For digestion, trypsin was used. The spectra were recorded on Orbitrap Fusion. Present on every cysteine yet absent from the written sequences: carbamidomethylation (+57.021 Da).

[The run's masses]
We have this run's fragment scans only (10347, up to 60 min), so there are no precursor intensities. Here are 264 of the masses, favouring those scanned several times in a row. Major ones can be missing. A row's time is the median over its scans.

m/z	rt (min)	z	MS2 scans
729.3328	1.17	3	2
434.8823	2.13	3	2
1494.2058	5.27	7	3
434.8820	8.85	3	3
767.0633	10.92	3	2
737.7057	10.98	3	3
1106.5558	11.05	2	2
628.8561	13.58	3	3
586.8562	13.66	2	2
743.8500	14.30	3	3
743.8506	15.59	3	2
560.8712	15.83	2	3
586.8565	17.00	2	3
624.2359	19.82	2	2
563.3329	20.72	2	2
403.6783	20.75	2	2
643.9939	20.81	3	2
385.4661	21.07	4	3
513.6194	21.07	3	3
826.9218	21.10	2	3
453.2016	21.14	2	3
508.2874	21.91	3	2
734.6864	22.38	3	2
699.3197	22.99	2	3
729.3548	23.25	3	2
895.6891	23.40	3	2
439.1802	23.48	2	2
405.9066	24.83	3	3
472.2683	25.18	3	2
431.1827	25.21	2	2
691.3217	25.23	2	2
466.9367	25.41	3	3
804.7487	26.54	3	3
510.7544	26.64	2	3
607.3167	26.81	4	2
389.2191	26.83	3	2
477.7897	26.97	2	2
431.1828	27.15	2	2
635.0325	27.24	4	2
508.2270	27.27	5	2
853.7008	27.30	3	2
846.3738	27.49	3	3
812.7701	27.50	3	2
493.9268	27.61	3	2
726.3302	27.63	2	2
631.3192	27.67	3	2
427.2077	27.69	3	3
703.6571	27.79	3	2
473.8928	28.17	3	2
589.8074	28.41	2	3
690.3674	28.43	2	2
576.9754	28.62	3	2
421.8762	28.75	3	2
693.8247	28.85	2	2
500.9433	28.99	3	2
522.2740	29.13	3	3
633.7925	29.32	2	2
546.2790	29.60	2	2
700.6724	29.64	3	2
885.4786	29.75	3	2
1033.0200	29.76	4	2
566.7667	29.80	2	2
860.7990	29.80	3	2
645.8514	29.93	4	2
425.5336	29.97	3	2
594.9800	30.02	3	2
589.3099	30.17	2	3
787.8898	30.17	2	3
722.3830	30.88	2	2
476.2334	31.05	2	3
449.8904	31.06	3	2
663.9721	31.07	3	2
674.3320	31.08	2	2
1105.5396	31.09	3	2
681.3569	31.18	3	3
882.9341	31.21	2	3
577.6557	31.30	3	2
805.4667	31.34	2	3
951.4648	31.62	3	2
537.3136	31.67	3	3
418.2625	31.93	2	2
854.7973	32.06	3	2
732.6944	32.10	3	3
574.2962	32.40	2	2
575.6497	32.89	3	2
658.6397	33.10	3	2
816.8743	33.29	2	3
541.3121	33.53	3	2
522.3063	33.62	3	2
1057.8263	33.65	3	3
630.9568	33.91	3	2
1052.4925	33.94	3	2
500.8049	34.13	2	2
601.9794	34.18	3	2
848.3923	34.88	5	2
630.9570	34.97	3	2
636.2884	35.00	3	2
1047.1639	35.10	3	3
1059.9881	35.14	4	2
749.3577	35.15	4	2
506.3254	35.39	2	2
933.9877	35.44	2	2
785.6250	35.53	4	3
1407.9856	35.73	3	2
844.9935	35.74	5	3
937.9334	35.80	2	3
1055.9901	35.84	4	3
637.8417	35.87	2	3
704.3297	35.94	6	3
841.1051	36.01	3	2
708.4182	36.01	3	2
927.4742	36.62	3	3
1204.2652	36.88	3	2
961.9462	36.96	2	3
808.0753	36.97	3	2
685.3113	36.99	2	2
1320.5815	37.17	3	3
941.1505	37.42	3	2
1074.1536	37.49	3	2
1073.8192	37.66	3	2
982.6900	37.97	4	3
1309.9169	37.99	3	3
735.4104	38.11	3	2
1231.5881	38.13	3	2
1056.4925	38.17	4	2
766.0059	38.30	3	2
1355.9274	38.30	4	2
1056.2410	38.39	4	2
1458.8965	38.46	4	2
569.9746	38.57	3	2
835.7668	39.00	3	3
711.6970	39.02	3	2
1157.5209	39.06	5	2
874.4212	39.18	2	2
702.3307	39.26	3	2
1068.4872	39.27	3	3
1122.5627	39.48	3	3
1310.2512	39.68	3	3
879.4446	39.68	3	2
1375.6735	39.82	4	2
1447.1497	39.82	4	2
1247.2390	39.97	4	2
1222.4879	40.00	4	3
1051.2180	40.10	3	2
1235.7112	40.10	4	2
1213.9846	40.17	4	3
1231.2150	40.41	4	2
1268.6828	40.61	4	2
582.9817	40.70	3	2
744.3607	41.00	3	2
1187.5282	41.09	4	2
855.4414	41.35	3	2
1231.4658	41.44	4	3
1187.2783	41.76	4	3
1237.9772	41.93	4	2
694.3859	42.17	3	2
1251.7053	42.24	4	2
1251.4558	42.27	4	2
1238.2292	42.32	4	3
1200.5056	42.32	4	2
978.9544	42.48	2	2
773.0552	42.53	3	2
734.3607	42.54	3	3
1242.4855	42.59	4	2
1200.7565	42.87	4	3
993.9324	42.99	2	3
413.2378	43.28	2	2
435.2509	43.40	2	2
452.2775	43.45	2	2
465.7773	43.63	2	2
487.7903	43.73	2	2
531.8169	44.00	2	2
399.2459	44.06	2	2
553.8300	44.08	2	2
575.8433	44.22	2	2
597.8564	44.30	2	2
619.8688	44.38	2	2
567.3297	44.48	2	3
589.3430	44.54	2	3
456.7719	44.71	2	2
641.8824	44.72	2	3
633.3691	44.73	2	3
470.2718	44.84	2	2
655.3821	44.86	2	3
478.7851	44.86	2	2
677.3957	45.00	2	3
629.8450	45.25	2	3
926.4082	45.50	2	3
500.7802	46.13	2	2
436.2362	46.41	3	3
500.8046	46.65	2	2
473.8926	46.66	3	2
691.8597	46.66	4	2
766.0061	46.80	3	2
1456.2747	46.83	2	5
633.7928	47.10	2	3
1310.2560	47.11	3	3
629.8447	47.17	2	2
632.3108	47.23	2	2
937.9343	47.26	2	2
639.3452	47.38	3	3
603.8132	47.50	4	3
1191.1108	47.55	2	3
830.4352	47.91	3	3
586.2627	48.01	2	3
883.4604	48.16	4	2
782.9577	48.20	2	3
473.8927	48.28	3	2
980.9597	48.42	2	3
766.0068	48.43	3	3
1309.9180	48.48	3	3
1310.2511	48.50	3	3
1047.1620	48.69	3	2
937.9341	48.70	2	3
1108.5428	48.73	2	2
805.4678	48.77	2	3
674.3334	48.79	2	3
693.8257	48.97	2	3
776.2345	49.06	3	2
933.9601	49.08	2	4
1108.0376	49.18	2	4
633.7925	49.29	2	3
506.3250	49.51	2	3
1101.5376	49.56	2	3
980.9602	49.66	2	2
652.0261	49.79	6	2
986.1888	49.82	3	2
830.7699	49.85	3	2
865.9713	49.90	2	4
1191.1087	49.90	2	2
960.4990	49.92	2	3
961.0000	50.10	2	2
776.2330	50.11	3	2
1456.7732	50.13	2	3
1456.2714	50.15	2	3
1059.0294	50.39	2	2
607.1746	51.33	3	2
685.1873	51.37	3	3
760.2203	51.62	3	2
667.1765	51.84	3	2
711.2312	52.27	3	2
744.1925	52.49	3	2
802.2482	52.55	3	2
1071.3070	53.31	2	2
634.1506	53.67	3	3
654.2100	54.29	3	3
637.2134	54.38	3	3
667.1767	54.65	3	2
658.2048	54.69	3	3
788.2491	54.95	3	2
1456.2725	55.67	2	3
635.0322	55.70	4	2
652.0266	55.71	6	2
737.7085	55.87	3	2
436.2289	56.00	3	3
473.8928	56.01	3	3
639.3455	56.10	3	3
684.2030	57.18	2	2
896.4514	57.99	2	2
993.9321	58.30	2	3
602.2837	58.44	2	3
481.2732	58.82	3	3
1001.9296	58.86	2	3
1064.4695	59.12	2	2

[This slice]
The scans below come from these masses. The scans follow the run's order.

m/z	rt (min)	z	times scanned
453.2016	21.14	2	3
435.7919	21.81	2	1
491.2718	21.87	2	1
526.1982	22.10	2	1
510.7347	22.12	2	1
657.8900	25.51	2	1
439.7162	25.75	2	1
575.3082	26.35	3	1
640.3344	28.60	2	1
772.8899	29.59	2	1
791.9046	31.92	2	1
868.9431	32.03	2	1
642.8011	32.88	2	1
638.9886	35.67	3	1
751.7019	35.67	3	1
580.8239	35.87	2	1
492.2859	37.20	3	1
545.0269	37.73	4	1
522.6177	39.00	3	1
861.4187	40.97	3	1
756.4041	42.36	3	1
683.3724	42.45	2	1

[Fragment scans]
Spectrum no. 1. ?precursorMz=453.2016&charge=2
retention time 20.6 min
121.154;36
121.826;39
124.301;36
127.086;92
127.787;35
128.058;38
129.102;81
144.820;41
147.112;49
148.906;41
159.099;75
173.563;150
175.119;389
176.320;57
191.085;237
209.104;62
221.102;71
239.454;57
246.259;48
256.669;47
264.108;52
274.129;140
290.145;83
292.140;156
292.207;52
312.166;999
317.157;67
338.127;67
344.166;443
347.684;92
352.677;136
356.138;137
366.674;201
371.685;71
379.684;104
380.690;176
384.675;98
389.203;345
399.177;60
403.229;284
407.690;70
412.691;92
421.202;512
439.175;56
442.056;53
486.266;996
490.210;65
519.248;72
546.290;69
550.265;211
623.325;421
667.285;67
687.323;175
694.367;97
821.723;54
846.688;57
Labelled peaks: 175.119 y1 | 191.085 a2 | 290.145 y2 | 292.140 b3-CH4SO | 312.166 y5-CH4SO++ | 338.127 b3-H2O | 344.166 y5++ | 347.684 y6-CH4SO++ | 356.138 b3 | 379.684 y6++ | 403.229 y3 | 421.202 precursor-CH4SO++ | 439.175 b4-CH4SO | 486.266 y4-CH4SO | 550.265 y4 | 623.325 y5-CH4SO | 667.285 b6-CH4SO | 687.323 y5 | 694.367 y6-CH4SO
Peptide call: M[Oxidation]AHM[Oxidation]IDR
Confidence: secure, 99%

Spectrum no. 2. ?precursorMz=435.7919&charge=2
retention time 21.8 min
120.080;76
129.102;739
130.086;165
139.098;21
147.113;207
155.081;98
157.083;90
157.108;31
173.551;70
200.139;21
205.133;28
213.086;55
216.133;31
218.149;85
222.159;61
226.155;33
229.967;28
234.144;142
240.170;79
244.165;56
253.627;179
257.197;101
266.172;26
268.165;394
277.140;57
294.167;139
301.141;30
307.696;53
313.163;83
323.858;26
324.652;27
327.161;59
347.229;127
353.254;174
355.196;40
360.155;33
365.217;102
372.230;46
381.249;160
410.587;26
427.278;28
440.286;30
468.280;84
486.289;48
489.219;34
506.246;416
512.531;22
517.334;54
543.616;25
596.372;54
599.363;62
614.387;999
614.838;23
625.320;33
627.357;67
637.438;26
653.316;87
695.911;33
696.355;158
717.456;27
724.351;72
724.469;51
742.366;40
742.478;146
Labelled peaks: 129.102 y1-H2O | 130.086 y1-NH3 | 147.113 y1 | 216.133 y2-H2O | 234.144 y2 | 240.170 b2-NH3 | 257.197 b2 | 268.165 internal PGI | 307.696 y6++ | 347.229 y3 | 381.249 internal PGIL | 427.278 precursor-NH3++ | 468.280 internal PGILS | 517.334 y5 | 596.372 y6-H2O | 614.387 y6 | 637.438 b6 | 724.469 b7 | 742.478 y7
Peptide call: KKPGILSK
Confidence: secure, 99%

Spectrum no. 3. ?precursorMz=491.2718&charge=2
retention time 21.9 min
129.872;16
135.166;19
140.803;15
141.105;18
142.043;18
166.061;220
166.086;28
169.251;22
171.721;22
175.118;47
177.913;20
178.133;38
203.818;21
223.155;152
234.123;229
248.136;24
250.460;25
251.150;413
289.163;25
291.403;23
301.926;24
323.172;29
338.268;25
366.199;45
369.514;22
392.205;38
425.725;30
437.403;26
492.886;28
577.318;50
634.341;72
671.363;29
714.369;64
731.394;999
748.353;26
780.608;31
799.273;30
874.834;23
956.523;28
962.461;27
Labelled peaks: 175.118 y1 | 223.155 a2 | 251.150 b2 | 289.163 y5++ | 323.172 internal PGPA | 366.199 y7++ | 392.205 y3-NH3 | 577.318 y5 | 634.341 y6 | 714.369 y7-NH3 | 731.394 y7
Peptide call: LHPGPAPHR
Confidence: secure, 98%

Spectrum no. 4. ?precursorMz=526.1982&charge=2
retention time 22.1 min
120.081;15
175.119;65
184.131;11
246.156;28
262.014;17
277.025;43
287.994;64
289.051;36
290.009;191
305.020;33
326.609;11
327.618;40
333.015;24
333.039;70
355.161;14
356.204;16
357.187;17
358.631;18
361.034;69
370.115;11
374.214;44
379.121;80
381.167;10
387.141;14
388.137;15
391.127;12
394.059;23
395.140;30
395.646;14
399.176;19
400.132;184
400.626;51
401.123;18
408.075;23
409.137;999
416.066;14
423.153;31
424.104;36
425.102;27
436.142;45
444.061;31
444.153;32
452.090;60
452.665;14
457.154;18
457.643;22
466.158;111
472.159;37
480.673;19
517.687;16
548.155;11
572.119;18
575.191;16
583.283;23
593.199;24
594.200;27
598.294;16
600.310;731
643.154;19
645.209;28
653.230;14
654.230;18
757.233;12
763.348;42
Labelled peaks: 120.081 Imm-F | 175.119 y1 | 246.156 y2 | 356.204 y3-H2O | 357.187 y3-NH3 | 374.214 y3 | 381.167 b3-H2O | 395.646 y6++ | 399.176 b3 | 444.153 y7-NH3++ | 452.665 y7++ | 517.687 precursor-NH3++
Peptide call: FNHPEQAR with an iron(III) ion in place of three protons (+52.911 Da) (unlocalised)
Confidence: uncertain, 40%

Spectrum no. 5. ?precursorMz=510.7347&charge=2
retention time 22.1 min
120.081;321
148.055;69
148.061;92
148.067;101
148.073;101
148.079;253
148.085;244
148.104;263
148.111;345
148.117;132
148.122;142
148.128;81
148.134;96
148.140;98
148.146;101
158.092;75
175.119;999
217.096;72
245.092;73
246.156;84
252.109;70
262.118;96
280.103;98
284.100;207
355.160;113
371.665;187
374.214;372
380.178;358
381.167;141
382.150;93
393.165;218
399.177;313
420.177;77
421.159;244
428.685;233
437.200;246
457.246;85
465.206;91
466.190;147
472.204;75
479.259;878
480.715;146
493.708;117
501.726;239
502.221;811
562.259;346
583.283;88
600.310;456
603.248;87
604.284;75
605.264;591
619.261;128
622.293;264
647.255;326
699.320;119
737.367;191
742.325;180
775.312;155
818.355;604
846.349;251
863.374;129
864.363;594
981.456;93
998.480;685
Labelled peaks: 120.081 Imm-F | 158.092 y1-NH3 | 175.119 y1 | 245.092 b2-NH3 | 246.156 y2 | 252.109 internal NH | 262.118 b2 | 371.665 y6-NH3++ | 374.214 y3 | 380.178 y6++ | 381.167 b3-H2O | 382.150 b3-NH3 | 399.177 b3 | 428.685 y7-NH3++ | 437.200 y7++ | 501.726 precursor-H2O++ | 502.221 precursor-NH3++ | 604.284 y5-H2O | 605.264 y5-NH3 | 619.261 a5 | 622.293 y5 | 647.255 b5 | 742.325 y6-NH3 | 775.312 b6 | 818.355 a7 | 846.349 b7
Peptide call: FNHPEQAR with a sodium ion in place of a proton (+21.982 Da) (unlocalised)
Confidence: probable, 90%

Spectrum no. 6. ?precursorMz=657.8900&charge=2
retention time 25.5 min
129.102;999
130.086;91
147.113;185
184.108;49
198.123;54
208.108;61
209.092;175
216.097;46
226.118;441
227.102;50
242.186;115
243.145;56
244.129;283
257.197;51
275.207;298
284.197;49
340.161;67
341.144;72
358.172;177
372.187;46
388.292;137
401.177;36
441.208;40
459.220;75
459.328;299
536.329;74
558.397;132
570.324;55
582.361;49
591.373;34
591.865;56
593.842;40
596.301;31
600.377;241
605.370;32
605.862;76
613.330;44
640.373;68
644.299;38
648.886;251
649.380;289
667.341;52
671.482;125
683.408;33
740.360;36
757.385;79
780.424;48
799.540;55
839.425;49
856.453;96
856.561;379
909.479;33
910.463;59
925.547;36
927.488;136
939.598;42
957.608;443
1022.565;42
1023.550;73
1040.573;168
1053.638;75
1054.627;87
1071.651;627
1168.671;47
Labelled peaks: 129.102 y1-H2O | 130.086 y1-NH3 | 147.113 y1 | 216.097 internal NT | 226.118 b2-H2O | 227.102 b2-NH3 | 242.186 internal LK | 243.145 internal KN | 244.129 b2 | 257.197 y2-H2O | 275.207 y2 | 284.197 internal LVA | 340.161 b3-H2O | 341.144 b3-NH3 | 358.172 b3 | 388.292 y3 | 401.177 internal NTGQ | 441.208 b4-H2O | 459.220 b4 | 459.328 y4 | 536.329 y10++ | 558.397 y5 | 591.373 y11-H2O++ | 591.865 y11-NH3++ | 600.377 y11++ | 644.299 b6 | 648.886 precursor-H2O++ | 649.380 precursor-NH3++ | 671.482 y6 | 740.360 b7-NH3 | 757.385 b7 | 799.540 y7 | 839.425 b8-NH3 | 856.453 b8 | 856.561 y8 | 909.479 b9-H2O | 910.463 b9-NH3 | 927.488 b9 | 939.598 y9-H2O | 957.608 y9 | 1022.565 b10-H2O | 1023.550 b10-NH3 | 1040.573 b10 | 1053.638 y10-H2O | 1054.627 y10-NH3 | 1071.651 y10 | 1168.671 b11
Peptide call: DKNTGQLVALKK
Confidence: secure, 99%

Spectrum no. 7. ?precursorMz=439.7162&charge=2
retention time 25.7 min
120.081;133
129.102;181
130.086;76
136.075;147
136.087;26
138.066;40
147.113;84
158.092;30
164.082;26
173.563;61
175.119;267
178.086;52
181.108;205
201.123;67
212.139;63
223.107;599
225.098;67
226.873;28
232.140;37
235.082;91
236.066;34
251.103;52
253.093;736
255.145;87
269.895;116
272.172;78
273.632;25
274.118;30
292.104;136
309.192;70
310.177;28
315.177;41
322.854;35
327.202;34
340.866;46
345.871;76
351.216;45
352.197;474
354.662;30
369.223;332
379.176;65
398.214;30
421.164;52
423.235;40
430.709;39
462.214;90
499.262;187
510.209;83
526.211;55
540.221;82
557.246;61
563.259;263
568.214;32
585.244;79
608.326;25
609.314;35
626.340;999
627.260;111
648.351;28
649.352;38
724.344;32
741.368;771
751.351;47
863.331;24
Labelled peaks: 158.092 y1-NH3 | 175.119 y1 | 225.098 a2 | 235.082 b2-H2O | 253.093 b2 | 255.145 y2-NH3 | 272.172 y2 | 351.216 y3-H2O | 352.197 y3-NH3 | 369.223 y3 | 421.164 b3-H2O | 423.235 y4-NH3 | 430.709 precursor-H2O++ | 510.209 b4 | 609.314 y5-NH3 | 626.340 y5 | 724.344 y6-NH3 | 741.368 y6
Peptide call: HDWAPPR
Confidence: secure, 99%

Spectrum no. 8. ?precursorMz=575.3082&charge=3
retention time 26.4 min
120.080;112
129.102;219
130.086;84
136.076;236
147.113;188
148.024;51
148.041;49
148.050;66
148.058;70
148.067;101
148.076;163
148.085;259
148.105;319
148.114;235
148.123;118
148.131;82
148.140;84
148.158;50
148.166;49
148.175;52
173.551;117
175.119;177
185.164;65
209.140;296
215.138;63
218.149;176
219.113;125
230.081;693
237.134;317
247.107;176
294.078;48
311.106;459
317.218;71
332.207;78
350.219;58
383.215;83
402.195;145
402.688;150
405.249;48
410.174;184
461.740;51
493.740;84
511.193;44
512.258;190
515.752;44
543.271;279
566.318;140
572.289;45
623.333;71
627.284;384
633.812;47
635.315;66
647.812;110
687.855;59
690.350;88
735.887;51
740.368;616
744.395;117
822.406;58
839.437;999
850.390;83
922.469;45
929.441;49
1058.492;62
Labelled peaks: 120.080 Imm-F | 129.102 y1-H2O | 130.086 y1-NH3 | 147.113 y1 | 209.140 a2 | 218.149 y2 | 237.134 b2 | 317.218 y3 | 332.207 b3-H2O | 350.219 b3 | 405.249 y7++ | 623.333 y11++ | 635.315 b6-H2O | 647.812 b11++ | 687.855 y12++ | 735.887 y13-NH3++ | 744.395 y13++
Peptide call: HVIESSFDKNHIVAK
Confidence: secure, 99%

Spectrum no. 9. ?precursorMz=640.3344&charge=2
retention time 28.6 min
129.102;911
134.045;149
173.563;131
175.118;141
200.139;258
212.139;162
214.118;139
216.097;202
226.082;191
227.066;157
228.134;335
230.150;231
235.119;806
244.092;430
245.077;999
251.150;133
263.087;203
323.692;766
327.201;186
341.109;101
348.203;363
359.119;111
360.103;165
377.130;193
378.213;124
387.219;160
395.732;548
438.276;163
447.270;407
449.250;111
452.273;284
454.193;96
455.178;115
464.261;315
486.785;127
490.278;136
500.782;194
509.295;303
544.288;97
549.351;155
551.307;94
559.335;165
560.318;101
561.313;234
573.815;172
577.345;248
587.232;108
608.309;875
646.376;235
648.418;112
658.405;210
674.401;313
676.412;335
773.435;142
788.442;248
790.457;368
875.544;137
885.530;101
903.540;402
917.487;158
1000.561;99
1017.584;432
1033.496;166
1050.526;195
Labelled peaks: 134.045 y1 | 200.139 internal NL-CO | 212.139 b2-H2O | 214.118 internal VN | 216.097 internal NE-CO | 226.082 internal NE-H2O | 228.134 internal NL | 230.150 b2 | 235.119 internal PH | 244.092 internal NE | 245.077 y2-H2O | 251.150 internal HL | 263.087 y2 | 327.201 b3 | 348.203 internal PHL | 359.119 y3-H2O | 360.103 y3-NH3 | 377.130 y3 | 387.219 b7-NH3++ | 395.732 b7++ | 447.270 internal PHLV | 449.250 internal TPHL | 452.273 b8++ | 464.261 b4 | 500.782 b9-NH3++ | 509.295 b9++ | 549.351 a5 | 559.335 b5-H2O | 560.318 b5-NH3 | 561.313 internal PHLVN | 573.815 b10++ | 577.345 b5 | 587.232 y5-NH3 | 648.418 a6 | 658.405 b6-H2O | 674.401 internal PHLVNL | 676.412 b6 | 773.435 b7-NH3 | 790.457 b7 | 875.544 a8 | 885.530 b8-H2O | 903.540 b8 | 1000.561 b9-NH3 | 1017.584 b9 | 1033.496 y9-NH3 | 1050.526 y9
Peptide call: KTPHLVNLNED
Confidence: secure, 99%

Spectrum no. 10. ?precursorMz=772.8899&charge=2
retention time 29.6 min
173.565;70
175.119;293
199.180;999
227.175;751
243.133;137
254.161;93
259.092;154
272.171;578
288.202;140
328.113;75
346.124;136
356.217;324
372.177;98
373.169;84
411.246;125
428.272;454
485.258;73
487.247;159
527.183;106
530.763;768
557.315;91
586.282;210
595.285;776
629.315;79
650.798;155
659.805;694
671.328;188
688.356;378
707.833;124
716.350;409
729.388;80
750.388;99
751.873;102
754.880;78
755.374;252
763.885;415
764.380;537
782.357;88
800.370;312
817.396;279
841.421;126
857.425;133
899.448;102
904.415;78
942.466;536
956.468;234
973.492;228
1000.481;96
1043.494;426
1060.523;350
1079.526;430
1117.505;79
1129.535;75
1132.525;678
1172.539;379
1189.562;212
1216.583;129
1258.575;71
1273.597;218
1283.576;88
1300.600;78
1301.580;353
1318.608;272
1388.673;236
Labelled peaks: 175.119 y1 | 199.180 a2 | 227.175 b2 | 243.133 internal LE | 254.161 y2-H2O | 259.092 internal EE | 272.171 y2 | 328.113 internal EES-H2O | 346.124 internal EES | 356.217 b3 | 372.177 internal LEE | 373.169 internal ESGV | 411.246 y3-NH3 | 428.272 y3 | 485.258 b4 | 487.247 y8++ | 530.763 y9++ | 557.315 y4 | 586.282 y10-H2O++ | 595.285 y10++ | 629.315 b6 | 650.798 y11-H2O++ | 659.805 y11++ | 671.328 y5-NH3 | 688.356 y5 | 707.833 y12-NH3++ | 716.350 y12++ | 763.885 precursor-H2O++ | 764.380 precursor-NH3++ | 800.370 y6-NH3 | 817.396 y6 | 857.425 b8 | 956.468 y8-NH3 | 973.492 y8 | 1043.494 y9-NH3 | 1060.523 y9 | 1117.505 b10 | 1172.539 y10-NH3 | 1189.562 y10 | 1273.597 b11 | 1300.600 y11-H2O | 1301.580 y11-NH3 | 1318.608 y11
Peptide call: LLEESGVEMERPR
Confidence: secure, 99%

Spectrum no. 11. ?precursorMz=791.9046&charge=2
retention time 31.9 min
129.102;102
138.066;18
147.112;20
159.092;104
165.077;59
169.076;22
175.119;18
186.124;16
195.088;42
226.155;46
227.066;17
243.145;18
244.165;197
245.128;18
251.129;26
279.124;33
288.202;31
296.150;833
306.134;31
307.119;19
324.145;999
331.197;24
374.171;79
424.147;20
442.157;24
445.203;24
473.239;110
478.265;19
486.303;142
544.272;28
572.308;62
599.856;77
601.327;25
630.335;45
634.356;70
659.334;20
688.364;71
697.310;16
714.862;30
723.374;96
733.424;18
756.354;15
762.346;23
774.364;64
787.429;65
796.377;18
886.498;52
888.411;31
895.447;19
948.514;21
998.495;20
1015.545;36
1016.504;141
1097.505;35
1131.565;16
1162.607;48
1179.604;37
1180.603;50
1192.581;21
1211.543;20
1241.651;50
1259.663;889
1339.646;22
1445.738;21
Labelled peaks: 129.102 y1-H2O | 147.112 y1 | 159.092 Imm-W | 186.124 internal GK | 226.155 y2-H2O | 243.145 internal GGK | 244.165 y2 | 245.128 internal PF | 296.150 a2 | 306.134 b2-H2O | 324.145 b2 | 374.171 internal PFE | 473.239 internal PFEV | 486.303 y5 | 572.308 internal PFEVV | 601.327 y6 | 630.335 y12++ | 688.364 y7 | 697.310 b5 | 714.862 y13-NH3++ | 723.374 y13++ | 787.429 y8 | 796.377 b6 | 886.498 y9 | 895.447 b7 | 1015.545 y10 | 1097.505 b9 | 1162.607 y11 | 1211.543 b11 | 1241.651 y12-H2O | 1259.663 y12 | 1339.646 b12 | 1445.738 y13
Peptide call: HWPFEVVSDGGKPK
Confidence: secure, 99%

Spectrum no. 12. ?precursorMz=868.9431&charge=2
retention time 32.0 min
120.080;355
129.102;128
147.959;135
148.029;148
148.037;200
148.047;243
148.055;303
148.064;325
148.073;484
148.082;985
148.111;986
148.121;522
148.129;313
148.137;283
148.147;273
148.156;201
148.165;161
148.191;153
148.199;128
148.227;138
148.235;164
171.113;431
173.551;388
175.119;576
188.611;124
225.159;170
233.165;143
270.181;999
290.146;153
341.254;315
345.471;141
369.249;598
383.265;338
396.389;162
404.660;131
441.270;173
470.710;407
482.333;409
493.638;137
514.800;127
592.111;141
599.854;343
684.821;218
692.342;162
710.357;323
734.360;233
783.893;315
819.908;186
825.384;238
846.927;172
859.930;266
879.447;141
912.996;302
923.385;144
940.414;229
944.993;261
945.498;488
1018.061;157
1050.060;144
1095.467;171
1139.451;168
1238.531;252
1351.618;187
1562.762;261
Labelled peaks: 171.113 b2 | 175.119 y1 | 270.181 b3 | 290.146 y2 | 341.254 a4 | 369.249 b4 | 383.265 internal AVVI | 470.710 y7++ | 482.333 b5 | 684.821 y11++ | 692.342 y5-H2O | 710.357 y5 | 734.360 y12++ | 783.893 y13++ | 825.384 y6 | 859.930 precursor-H2O++ | 923.385 y7-NH3 | 940.414 y7 | 1139.451 y9-NH3 | 1238.531 y10-NH3 | 1351.618 y11-NH3 | 1562.762 b14
Peptide call: VAVVIVTDDDTYRDR
Confidence: secure, 99%

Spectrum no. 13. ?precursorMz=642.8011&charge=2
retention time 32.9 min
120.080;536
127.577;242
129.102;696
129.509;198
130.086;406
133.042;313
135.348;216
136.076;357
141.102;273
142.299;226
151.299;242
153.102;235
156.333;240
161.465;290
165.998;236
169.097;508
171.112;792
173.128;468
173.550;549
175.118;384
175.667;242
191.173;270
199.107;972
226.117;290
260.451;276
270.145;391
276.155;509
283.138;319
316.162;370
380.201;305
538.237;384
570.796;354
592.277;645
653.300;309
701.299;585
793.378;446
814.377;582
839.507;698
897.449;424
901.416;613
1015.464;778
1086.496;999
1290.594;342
Labelled peaks: 129.102 y1-H2O | 130.086 y1-NH3 | 136.076 Imm-Y | 141.102 internal PA-CO | 169.097 internal PA | 171.112 a2 | 199.107 b2 | 270.145 b3 | 276.155 y2 | 283.138 internal PAN | 538.237 y4 | 592.277 y10++ | 701.299 y5 | 814.377 y6 | 901.416 y7 | 1015.464 y8 | 1086.496 y9
Peptide call: TPANSLYMMEK
Confidence: secure, 99%

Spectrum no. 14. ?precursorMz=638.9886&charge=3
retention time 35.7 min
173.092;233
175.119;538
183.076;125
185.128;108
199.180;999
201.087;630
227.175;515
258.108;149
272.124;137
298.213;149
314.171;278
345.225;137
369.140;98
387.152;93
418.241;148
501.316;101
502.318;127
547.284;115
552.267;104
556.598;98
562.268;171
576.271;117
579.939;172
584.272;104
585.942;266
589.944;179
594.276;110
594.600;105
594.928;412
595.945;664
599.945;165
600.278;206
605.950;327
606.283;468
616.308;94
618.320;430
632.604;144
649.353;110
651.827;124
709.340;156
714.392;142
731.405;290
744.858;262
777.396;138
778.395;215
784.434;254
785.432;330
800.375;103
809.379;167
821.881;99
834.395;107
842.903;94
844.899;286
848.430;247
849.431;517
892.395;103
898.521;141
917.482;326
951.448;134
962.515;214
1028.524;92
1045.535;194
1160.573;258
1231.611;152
Labelled peaks: 175.119 y1 | 199.180 a2 | 227.175 b2 | 258.108 internal ADA | 272.124 internal AEA | 298.213 b3 | 314.171 internal LAE | 387.152 internal AEAD | 418.241 y3 | 547.284 y4 | 616.308 y10++ | 618.320 y5 | 651.827 y11++ | 709.340 y12++ | 731.405 y6 | 744.858 y13++ | 800.375 y14-H2O++ | 809.379 y14++ | 844.899 y15++ | 917.482 y7 | 1028.524 y8-NH3 | 1045.535 y8 | 1160.573 y9 | 1231.611 y10
Peptide call: LLAEADAADQWIAEKDR
Confidence: secure, 99%

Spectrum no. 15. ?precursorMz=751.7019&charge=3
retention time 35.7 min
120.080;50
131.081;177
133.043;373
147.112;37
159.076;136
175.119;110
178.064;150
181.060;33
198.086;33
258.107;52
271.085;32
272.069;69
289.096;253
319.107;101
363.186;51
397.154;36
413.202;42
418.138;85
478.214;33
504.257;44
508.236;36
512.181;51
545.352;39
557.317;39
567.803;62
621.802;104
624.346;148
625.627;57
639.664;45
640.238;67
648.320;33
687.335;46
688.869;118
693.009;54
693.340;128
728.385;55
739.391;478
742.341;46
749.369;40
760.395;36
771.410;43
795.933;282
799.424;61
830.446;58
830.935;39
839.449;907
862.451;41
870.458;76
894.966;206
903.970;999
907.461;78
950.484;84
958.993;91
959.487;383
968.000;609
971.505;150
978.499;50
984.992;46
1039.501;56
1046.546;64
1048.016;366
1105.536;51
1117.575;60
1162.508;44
Labelled peaks: 120.080 Imm-F | 131.081 a2 | 133.043 Imm-C(cam) | 159.076 b2 | 175.119 y1 | 258.107 internal QE | 289.096 internal CQ | 319.107 b3 | 418.138 internal CQE | 545.352 y4 | 567.803 y9++ | 624.346 y10++ | 688.869 y11++ | 739.391 y12++ | 771.410 y6-NH3 | 795.933 y13++ | 830.446 y14-H2O++ | 830.935 y14-NH3++ | 839.449 y14++ | 894.966 y15-H2O++ | 903.970 y15++ | 958.993 y16-H2O++ | 959.487 y16-NH3++ | 968.000 y16++ | 1039.501 y17-NH3++ | 1046.546 y8-NH3 | 1048.016 y17++ | 1117.575 y9-NH3
Peptide call: SACQESLTELAFQNETLRR
Confidence: secure, 99%

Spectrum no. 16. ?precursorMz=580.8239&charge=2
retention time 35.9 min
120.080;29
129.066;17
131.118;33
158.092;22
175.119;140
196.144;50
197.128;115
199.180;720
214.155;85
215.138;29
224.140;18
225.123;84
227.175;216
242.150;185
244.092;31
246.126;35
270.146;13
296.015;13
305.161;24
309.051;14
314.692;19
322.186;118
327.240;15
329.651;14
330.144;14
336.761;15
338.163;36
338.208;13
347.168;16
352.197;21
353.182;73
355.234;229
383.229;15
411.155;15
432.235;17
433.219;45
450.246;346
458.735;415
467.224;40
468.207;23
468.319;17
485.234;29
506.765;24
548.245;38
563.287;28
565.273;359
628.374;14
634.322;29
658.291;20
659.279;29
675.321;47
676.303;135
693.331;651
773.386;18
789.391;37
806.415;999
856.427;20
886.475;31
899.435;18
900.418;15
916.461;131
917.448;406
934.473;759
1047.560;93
Labelled peaks: 120.080 Imm-F | 158.092 y1-NH3 | 175.119 y1 | 199.180 a2 | 214.155 internal LQ-CO | 227.175 b2 | 242.150 internal LQ | 244.092 internal QD | 305.161 y2-NH3 | 322.186 y2 | 327.240 a3 | 338.163 y5-H2O++ | 338.208 b3-NH3 | 347.168 y5++ | 355.234 b3 | 432.235 y3-H2O | 433.219 y3-NH3 | 450.246 y3 | 458.735 y7-H2O++ | 468.319 b4 | 485.234 internal QLQD | 548.245 y4-NH3 | 565.273 y4 | 675.321 y5-H2O | 676.303 y5-NH3 | 693.331 y5 | 789.391 y6-NH3 | 806.415 y6 | 916.461 y7-H2O | 917.448 y7-NH3 | 934.473 y7 | 1047.560 y8
Peptide call: LLQLQDQFR
Confidence: secure, 99%

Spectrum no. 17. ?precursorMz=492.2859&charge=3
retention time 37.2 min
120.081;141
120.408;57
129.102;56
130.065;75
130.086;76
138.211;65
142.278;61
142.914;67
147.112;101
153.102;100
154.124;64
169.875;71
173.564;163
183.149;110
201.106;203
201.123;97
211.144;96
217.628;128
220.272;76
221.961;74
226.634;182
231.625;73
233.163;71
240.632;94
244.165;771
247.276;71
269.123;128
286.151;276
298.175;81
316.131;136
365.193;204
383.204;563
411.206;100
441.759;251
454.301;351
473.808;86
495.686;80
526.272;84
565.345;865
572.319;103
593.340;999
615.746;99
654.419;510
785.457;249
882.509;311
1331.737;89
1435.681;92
Labelled peaks: 129.102 y1-H2O | 130.086 y1-NH3 | 147.112 y1 | 183.149 internal PL-CO | 201.123 internal SL | 211.144 internal PL | 231.625 b4-H2O++ | 240.632 b4++ | 244.165 y2 | 269.123 b2-NH3 | 286.151 b2 | 298.175 internal SLP | 316.131 internal PMS | 365.193 b3-H2O | 383.204 b3 | 441.759 y8++ | 454.301 y4 | 526.272 internal PLPMS | 565.345 a5 | 593.340 b5 | 654.419 y6 | 785.457 y7 | 882.509 y8
Peptide call: ERPPLPMSLPLPK
Confidence: secure, 99%

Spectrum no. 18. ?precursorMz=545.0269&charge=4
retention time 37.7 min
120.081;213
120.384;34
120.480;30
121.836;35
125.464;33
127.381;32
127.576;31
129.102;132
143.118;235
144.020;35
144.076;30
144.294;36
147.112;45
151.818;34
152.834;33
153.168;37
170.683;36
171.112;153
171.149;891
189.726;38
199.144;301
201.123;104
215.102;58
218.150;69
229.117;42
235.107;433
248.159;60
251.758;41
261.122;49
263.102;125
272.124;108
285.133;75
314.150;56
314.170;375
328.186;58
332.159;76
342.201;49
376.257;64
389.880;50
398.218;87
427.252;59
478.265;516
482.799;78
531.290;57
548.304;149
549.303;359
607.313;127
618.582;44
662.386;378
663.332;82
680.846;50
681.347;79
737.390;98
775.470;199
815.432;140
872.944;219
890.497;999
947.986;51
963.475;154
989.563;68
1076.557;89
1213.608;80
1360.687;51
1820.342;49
Labelled peaks: 120.081 Imm-F | 129.102 y1-H2O | 143.118 a2 | 147.112 y1 | 171.112 b2 | 248.159 y2 | 272.124 internal DGV | 376.257 y3 | 398.218 internal LFH | 548.304 y5 | 607.313 y11++ | 663.332 y6 | 680.846 y12++ | 681.347 y12++ M+1 | 737.390 y13++ | 815.432 y15++ | 872.944 y16++ | 963.475 y9 | 1076.557 y10 | 1213.608 y11 | 1360.687 y12
Peptide call: VADFDGVLFHISNVN[Deamidated]GDKTK
Confidence: secure, 99%

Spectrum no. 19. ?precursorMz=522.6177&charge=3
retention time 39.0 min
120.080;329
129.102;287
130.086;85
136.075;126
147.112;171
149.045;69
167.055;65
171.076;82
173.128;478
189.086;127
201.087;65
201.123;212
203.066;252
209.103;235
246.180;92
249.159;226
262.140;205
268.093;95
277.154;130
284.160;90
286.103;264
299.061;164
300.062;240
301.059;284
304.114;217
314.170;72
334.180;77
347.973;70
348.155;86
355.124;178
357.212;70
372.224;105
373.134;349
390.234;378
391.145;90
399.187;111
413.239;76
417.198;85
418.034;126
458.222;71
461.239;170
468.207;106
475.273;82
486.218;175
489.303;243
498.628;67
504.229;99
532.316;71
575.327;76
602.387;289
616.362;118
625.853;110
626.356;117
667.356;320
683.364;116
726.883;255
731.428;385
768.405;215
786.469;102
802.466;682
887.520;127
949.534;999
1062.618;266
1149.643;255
Labelled peaks: 120.080 Imm-F | 129.102 y1-H2O | 130.086 y1-NH3 | 147.112 y1 | 171.076 internal TS-H2O | 173.128 a2 | 189.086 internal TS | 201.087 internal AE | 201.123 b2 | 203.066 internal SD | 262.140 y2 | 286.103 internal SDT-H2O | 304.114 internal SDT | 314.170 internal AEL | 348.155 internal FAE | 357.212 y6-H2O++ | 372.224 y3-H2O | 390.234 y3 | 391.145 internal SDTS | 399.187 b4-H2O | 413.239 internal AELV | 417.198 b4 | 461.239 internal LFAE | 475.273 y8++ | 486.218 b5-H2O | 489.303 y4 | 504.229 b5 | 575.327 y10++ | 602.387 y5 | 625.853 y11++ | 626.356 y11++ M+1 | 683.364 y12++ | 726.883 y13++ | 731.428 y6 | 802.466 y7 | 949.534 y8 | 1062.618 y9 | 1149.643 y10
Peptide call: ISDTSLFAELVKDK
Confidence: secure, 99%

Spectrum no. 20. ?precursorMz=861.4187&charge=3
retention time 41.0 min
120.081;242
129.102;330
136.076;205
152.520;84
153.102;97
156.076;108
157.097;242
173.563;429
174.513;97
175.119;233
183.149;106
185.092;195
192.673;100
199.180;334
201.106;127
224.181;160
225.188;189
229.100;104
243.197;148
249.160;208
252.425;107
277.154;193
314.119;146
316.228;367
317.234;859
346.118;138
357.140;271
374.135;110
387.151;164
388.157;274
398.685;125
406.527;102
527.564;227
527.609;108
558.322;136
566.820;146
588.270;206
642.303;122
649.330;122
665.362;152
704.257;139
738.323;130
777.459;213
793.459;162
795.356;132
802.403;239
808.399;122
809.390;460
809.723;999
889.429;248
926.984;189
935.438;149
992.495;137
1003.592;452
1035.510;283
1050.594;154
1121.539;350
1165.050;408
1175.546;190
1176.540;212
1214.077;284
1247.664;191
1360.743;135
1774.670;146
Labelled peaks: 120.081 Imm-F | 129.102 a2 | 157.097 b2 | 175.119 y1 | 357.140 internal PSGD | 566.820 y9++ | 665.362 y5 | 793.459 y6 | 809.390 y21+++ | 809.723 y21+++ M+1 | 1003.592 y8 | 1035.510 y17++ | 1121.539 y19++ | 1165.050 y20++ | 1247.664 y10 | 1360.743 y11
Peptide call: GVPSGDSMEFNTLDEPIKETFLR
Confidence: secure, 99%

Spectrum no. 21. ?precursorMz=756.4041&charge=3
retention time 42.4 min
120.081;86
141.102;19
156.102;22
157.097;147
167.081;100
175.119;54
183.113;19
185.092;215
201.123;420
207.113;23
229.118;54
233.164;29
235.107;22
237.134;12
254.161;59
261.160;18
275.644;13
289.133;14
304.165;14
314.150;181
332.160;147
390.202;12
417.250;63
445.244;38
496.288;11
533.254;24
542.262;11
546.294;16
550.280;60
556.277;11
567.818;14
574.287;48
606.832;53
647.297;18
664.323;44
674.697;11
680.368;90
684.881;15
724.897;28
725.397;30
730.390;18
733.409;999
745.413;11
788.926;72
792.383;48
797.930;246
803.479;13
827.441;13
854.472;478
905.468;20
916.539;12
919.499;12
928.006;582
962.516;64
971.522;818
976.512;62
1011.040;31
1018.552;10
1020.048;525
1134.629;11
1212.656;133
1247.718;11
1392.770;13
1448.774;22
Labelled peaks: 120.081 Imm-F | 157.097 internal PS-CO | 167.081 internal PS-H2O | 175.119 y1 | 185.092 internal PS | 201.123 a2 | 207.113 internal SF-CO | 229.118 b2 | 233.164 internal FI-CO | 235.107 internal SF | 254.161 internal PR | 261.160 internal FI | 275.644 y4++ | 289.133 y2-NH3 | 314.150 internal PSF-H2O | 332.160 internal PSF | 390.202 internal FIE | 445.244 internal IPSF | 496.288 internal IEPR | 533.254 y4-NH3 | 542.262 b5-H2O | 550.280 y4 | 574.287 internal PSFIE | 606.832 y10++ | 647.297 y5-NH3 | 664.323 y5 | 680.368 y17+++ | 684.881 y11++ | 724.897 y12-NH3++ | 725.397 y12-NH3++ M+1 | 733.409 y12++ | 788.926 y13-H2O++ | 792.383 y6 | 797.930 y13++ | 854.472 y14++ | 905.468 y7 | 919.499 y15-NH3++ | 928.006 y15++ | 962.516 y16-H2O++ | 971.522 y16++ | 1011.040 y17-H2O++ | 1018.552 y8 | 1020.048 y17++ | 1212.656 y10 | 1448.774 y12-NH3
Peptide call: DIPSFIEPRPPLIQNPFMR
Confidence: secure, 99%

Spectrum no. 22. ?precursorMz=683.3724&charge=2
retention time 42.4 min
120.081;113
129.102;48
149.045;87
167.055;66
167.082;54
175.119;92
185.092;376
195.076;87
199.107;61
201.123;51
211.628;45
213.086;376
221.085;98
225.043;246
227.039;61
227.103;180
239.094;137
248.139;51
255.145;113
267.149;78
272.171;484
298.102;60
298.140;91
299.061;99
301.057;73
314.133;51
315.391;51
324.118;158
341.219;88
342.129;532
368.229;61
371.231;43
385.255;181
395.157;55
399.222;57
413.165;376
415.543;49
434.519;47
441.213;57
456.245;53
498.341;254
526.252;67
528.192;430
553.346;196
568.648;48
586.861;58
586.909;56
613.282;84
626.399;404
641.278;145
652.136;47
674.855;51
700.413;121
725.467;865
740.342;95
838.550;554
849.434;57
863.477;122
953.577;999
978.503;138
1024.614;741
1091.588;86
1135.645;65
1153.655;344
Labelled peaks: 175.119 y1 | 185.092 a2 | 195.076 b2-H2O | 199.107 internal PE-CO | 213.086 b2 | 227.103 internal PE | 255.145 y2-NH3 | 272.171 y2 | 298.140 internal PEA | 314.133 a3 | 324.118 b3-H2O | 341.219 internal IVQ | 342.129 b3 | 368.229 y3-NH3 | 385.255 y3 | 395.157 b4-H2O | 399.222 internal ADIV | 413.165 b4 | 456.245 internal DIVQ | 498.341 y4 | 526.252 internal PEADI | 528.192 b5 | 613.282 a6 | 626.399 y5 | 641.278 b6 | 674.855 precursor-NH3++ | 725.467 y6 | 740.342 b7 | 838.550 y7 | 953.577 y8 | 1024.614 y9 | 1135.645 y10-H2O | 1153.655 y10
Peptide call: DPEADIVQLLPR
Confidence: secure, 99%
Probably co-isolated: QFLDYFPPAIR, charge 2, m/z 683.86; its peaks: 553.346 y5 | 700.413 y6 | 863.477 y7 | 978.503 y8 | 1091.588 y9

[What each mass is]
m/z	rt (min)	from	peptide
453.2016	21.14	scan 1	M[Oxidation]AHM[Oxidation]IDR
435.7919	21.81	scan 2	KKPGILSK
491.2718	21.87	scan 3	LHPGPAPHR
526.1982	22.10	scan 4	FNHPEQAR with an iron(III) ion in place of three protons (+52.911 Da); the site is not settled (only a guess)
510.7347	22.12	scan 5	FNHPEQAR with a sodium ion in place of a proton (+21.982 Da); the site is not settled
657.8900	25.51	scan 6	DKNTGQLVALKK
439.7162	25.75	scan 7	HDWAPPR
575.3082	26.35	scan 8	HVIESSFDKNHIVAK
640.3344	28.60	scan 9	KTPHLVNLNED
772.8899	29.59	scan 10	LLEESGVEMERPR
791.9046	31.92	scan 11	HWPFEVVSDGGKPK
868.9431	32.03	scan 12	VAVVIVTDDDTYRDR
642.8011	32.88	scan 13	TPANSLYMMEK
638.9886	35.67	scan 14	LLAEADAADQWIAEKDR
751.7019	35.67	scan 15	SACQESLTELAFQNETLRR
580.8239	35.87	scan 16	LLQLQDQFR
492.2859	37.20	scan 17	ERPPLPMSLPLPK
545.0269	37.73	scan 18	VADFDGVLFHISNVN[Deamidated]GDKTK
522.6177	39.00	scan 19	ISDTSLFAELVKDK
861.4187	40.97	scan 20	GVPSGDSMEFNTLDEPIKETFLR
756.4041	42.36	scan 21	DIPSFIEPRPPLIQNPFMR
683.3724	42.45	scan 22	DPEADIVQLLPR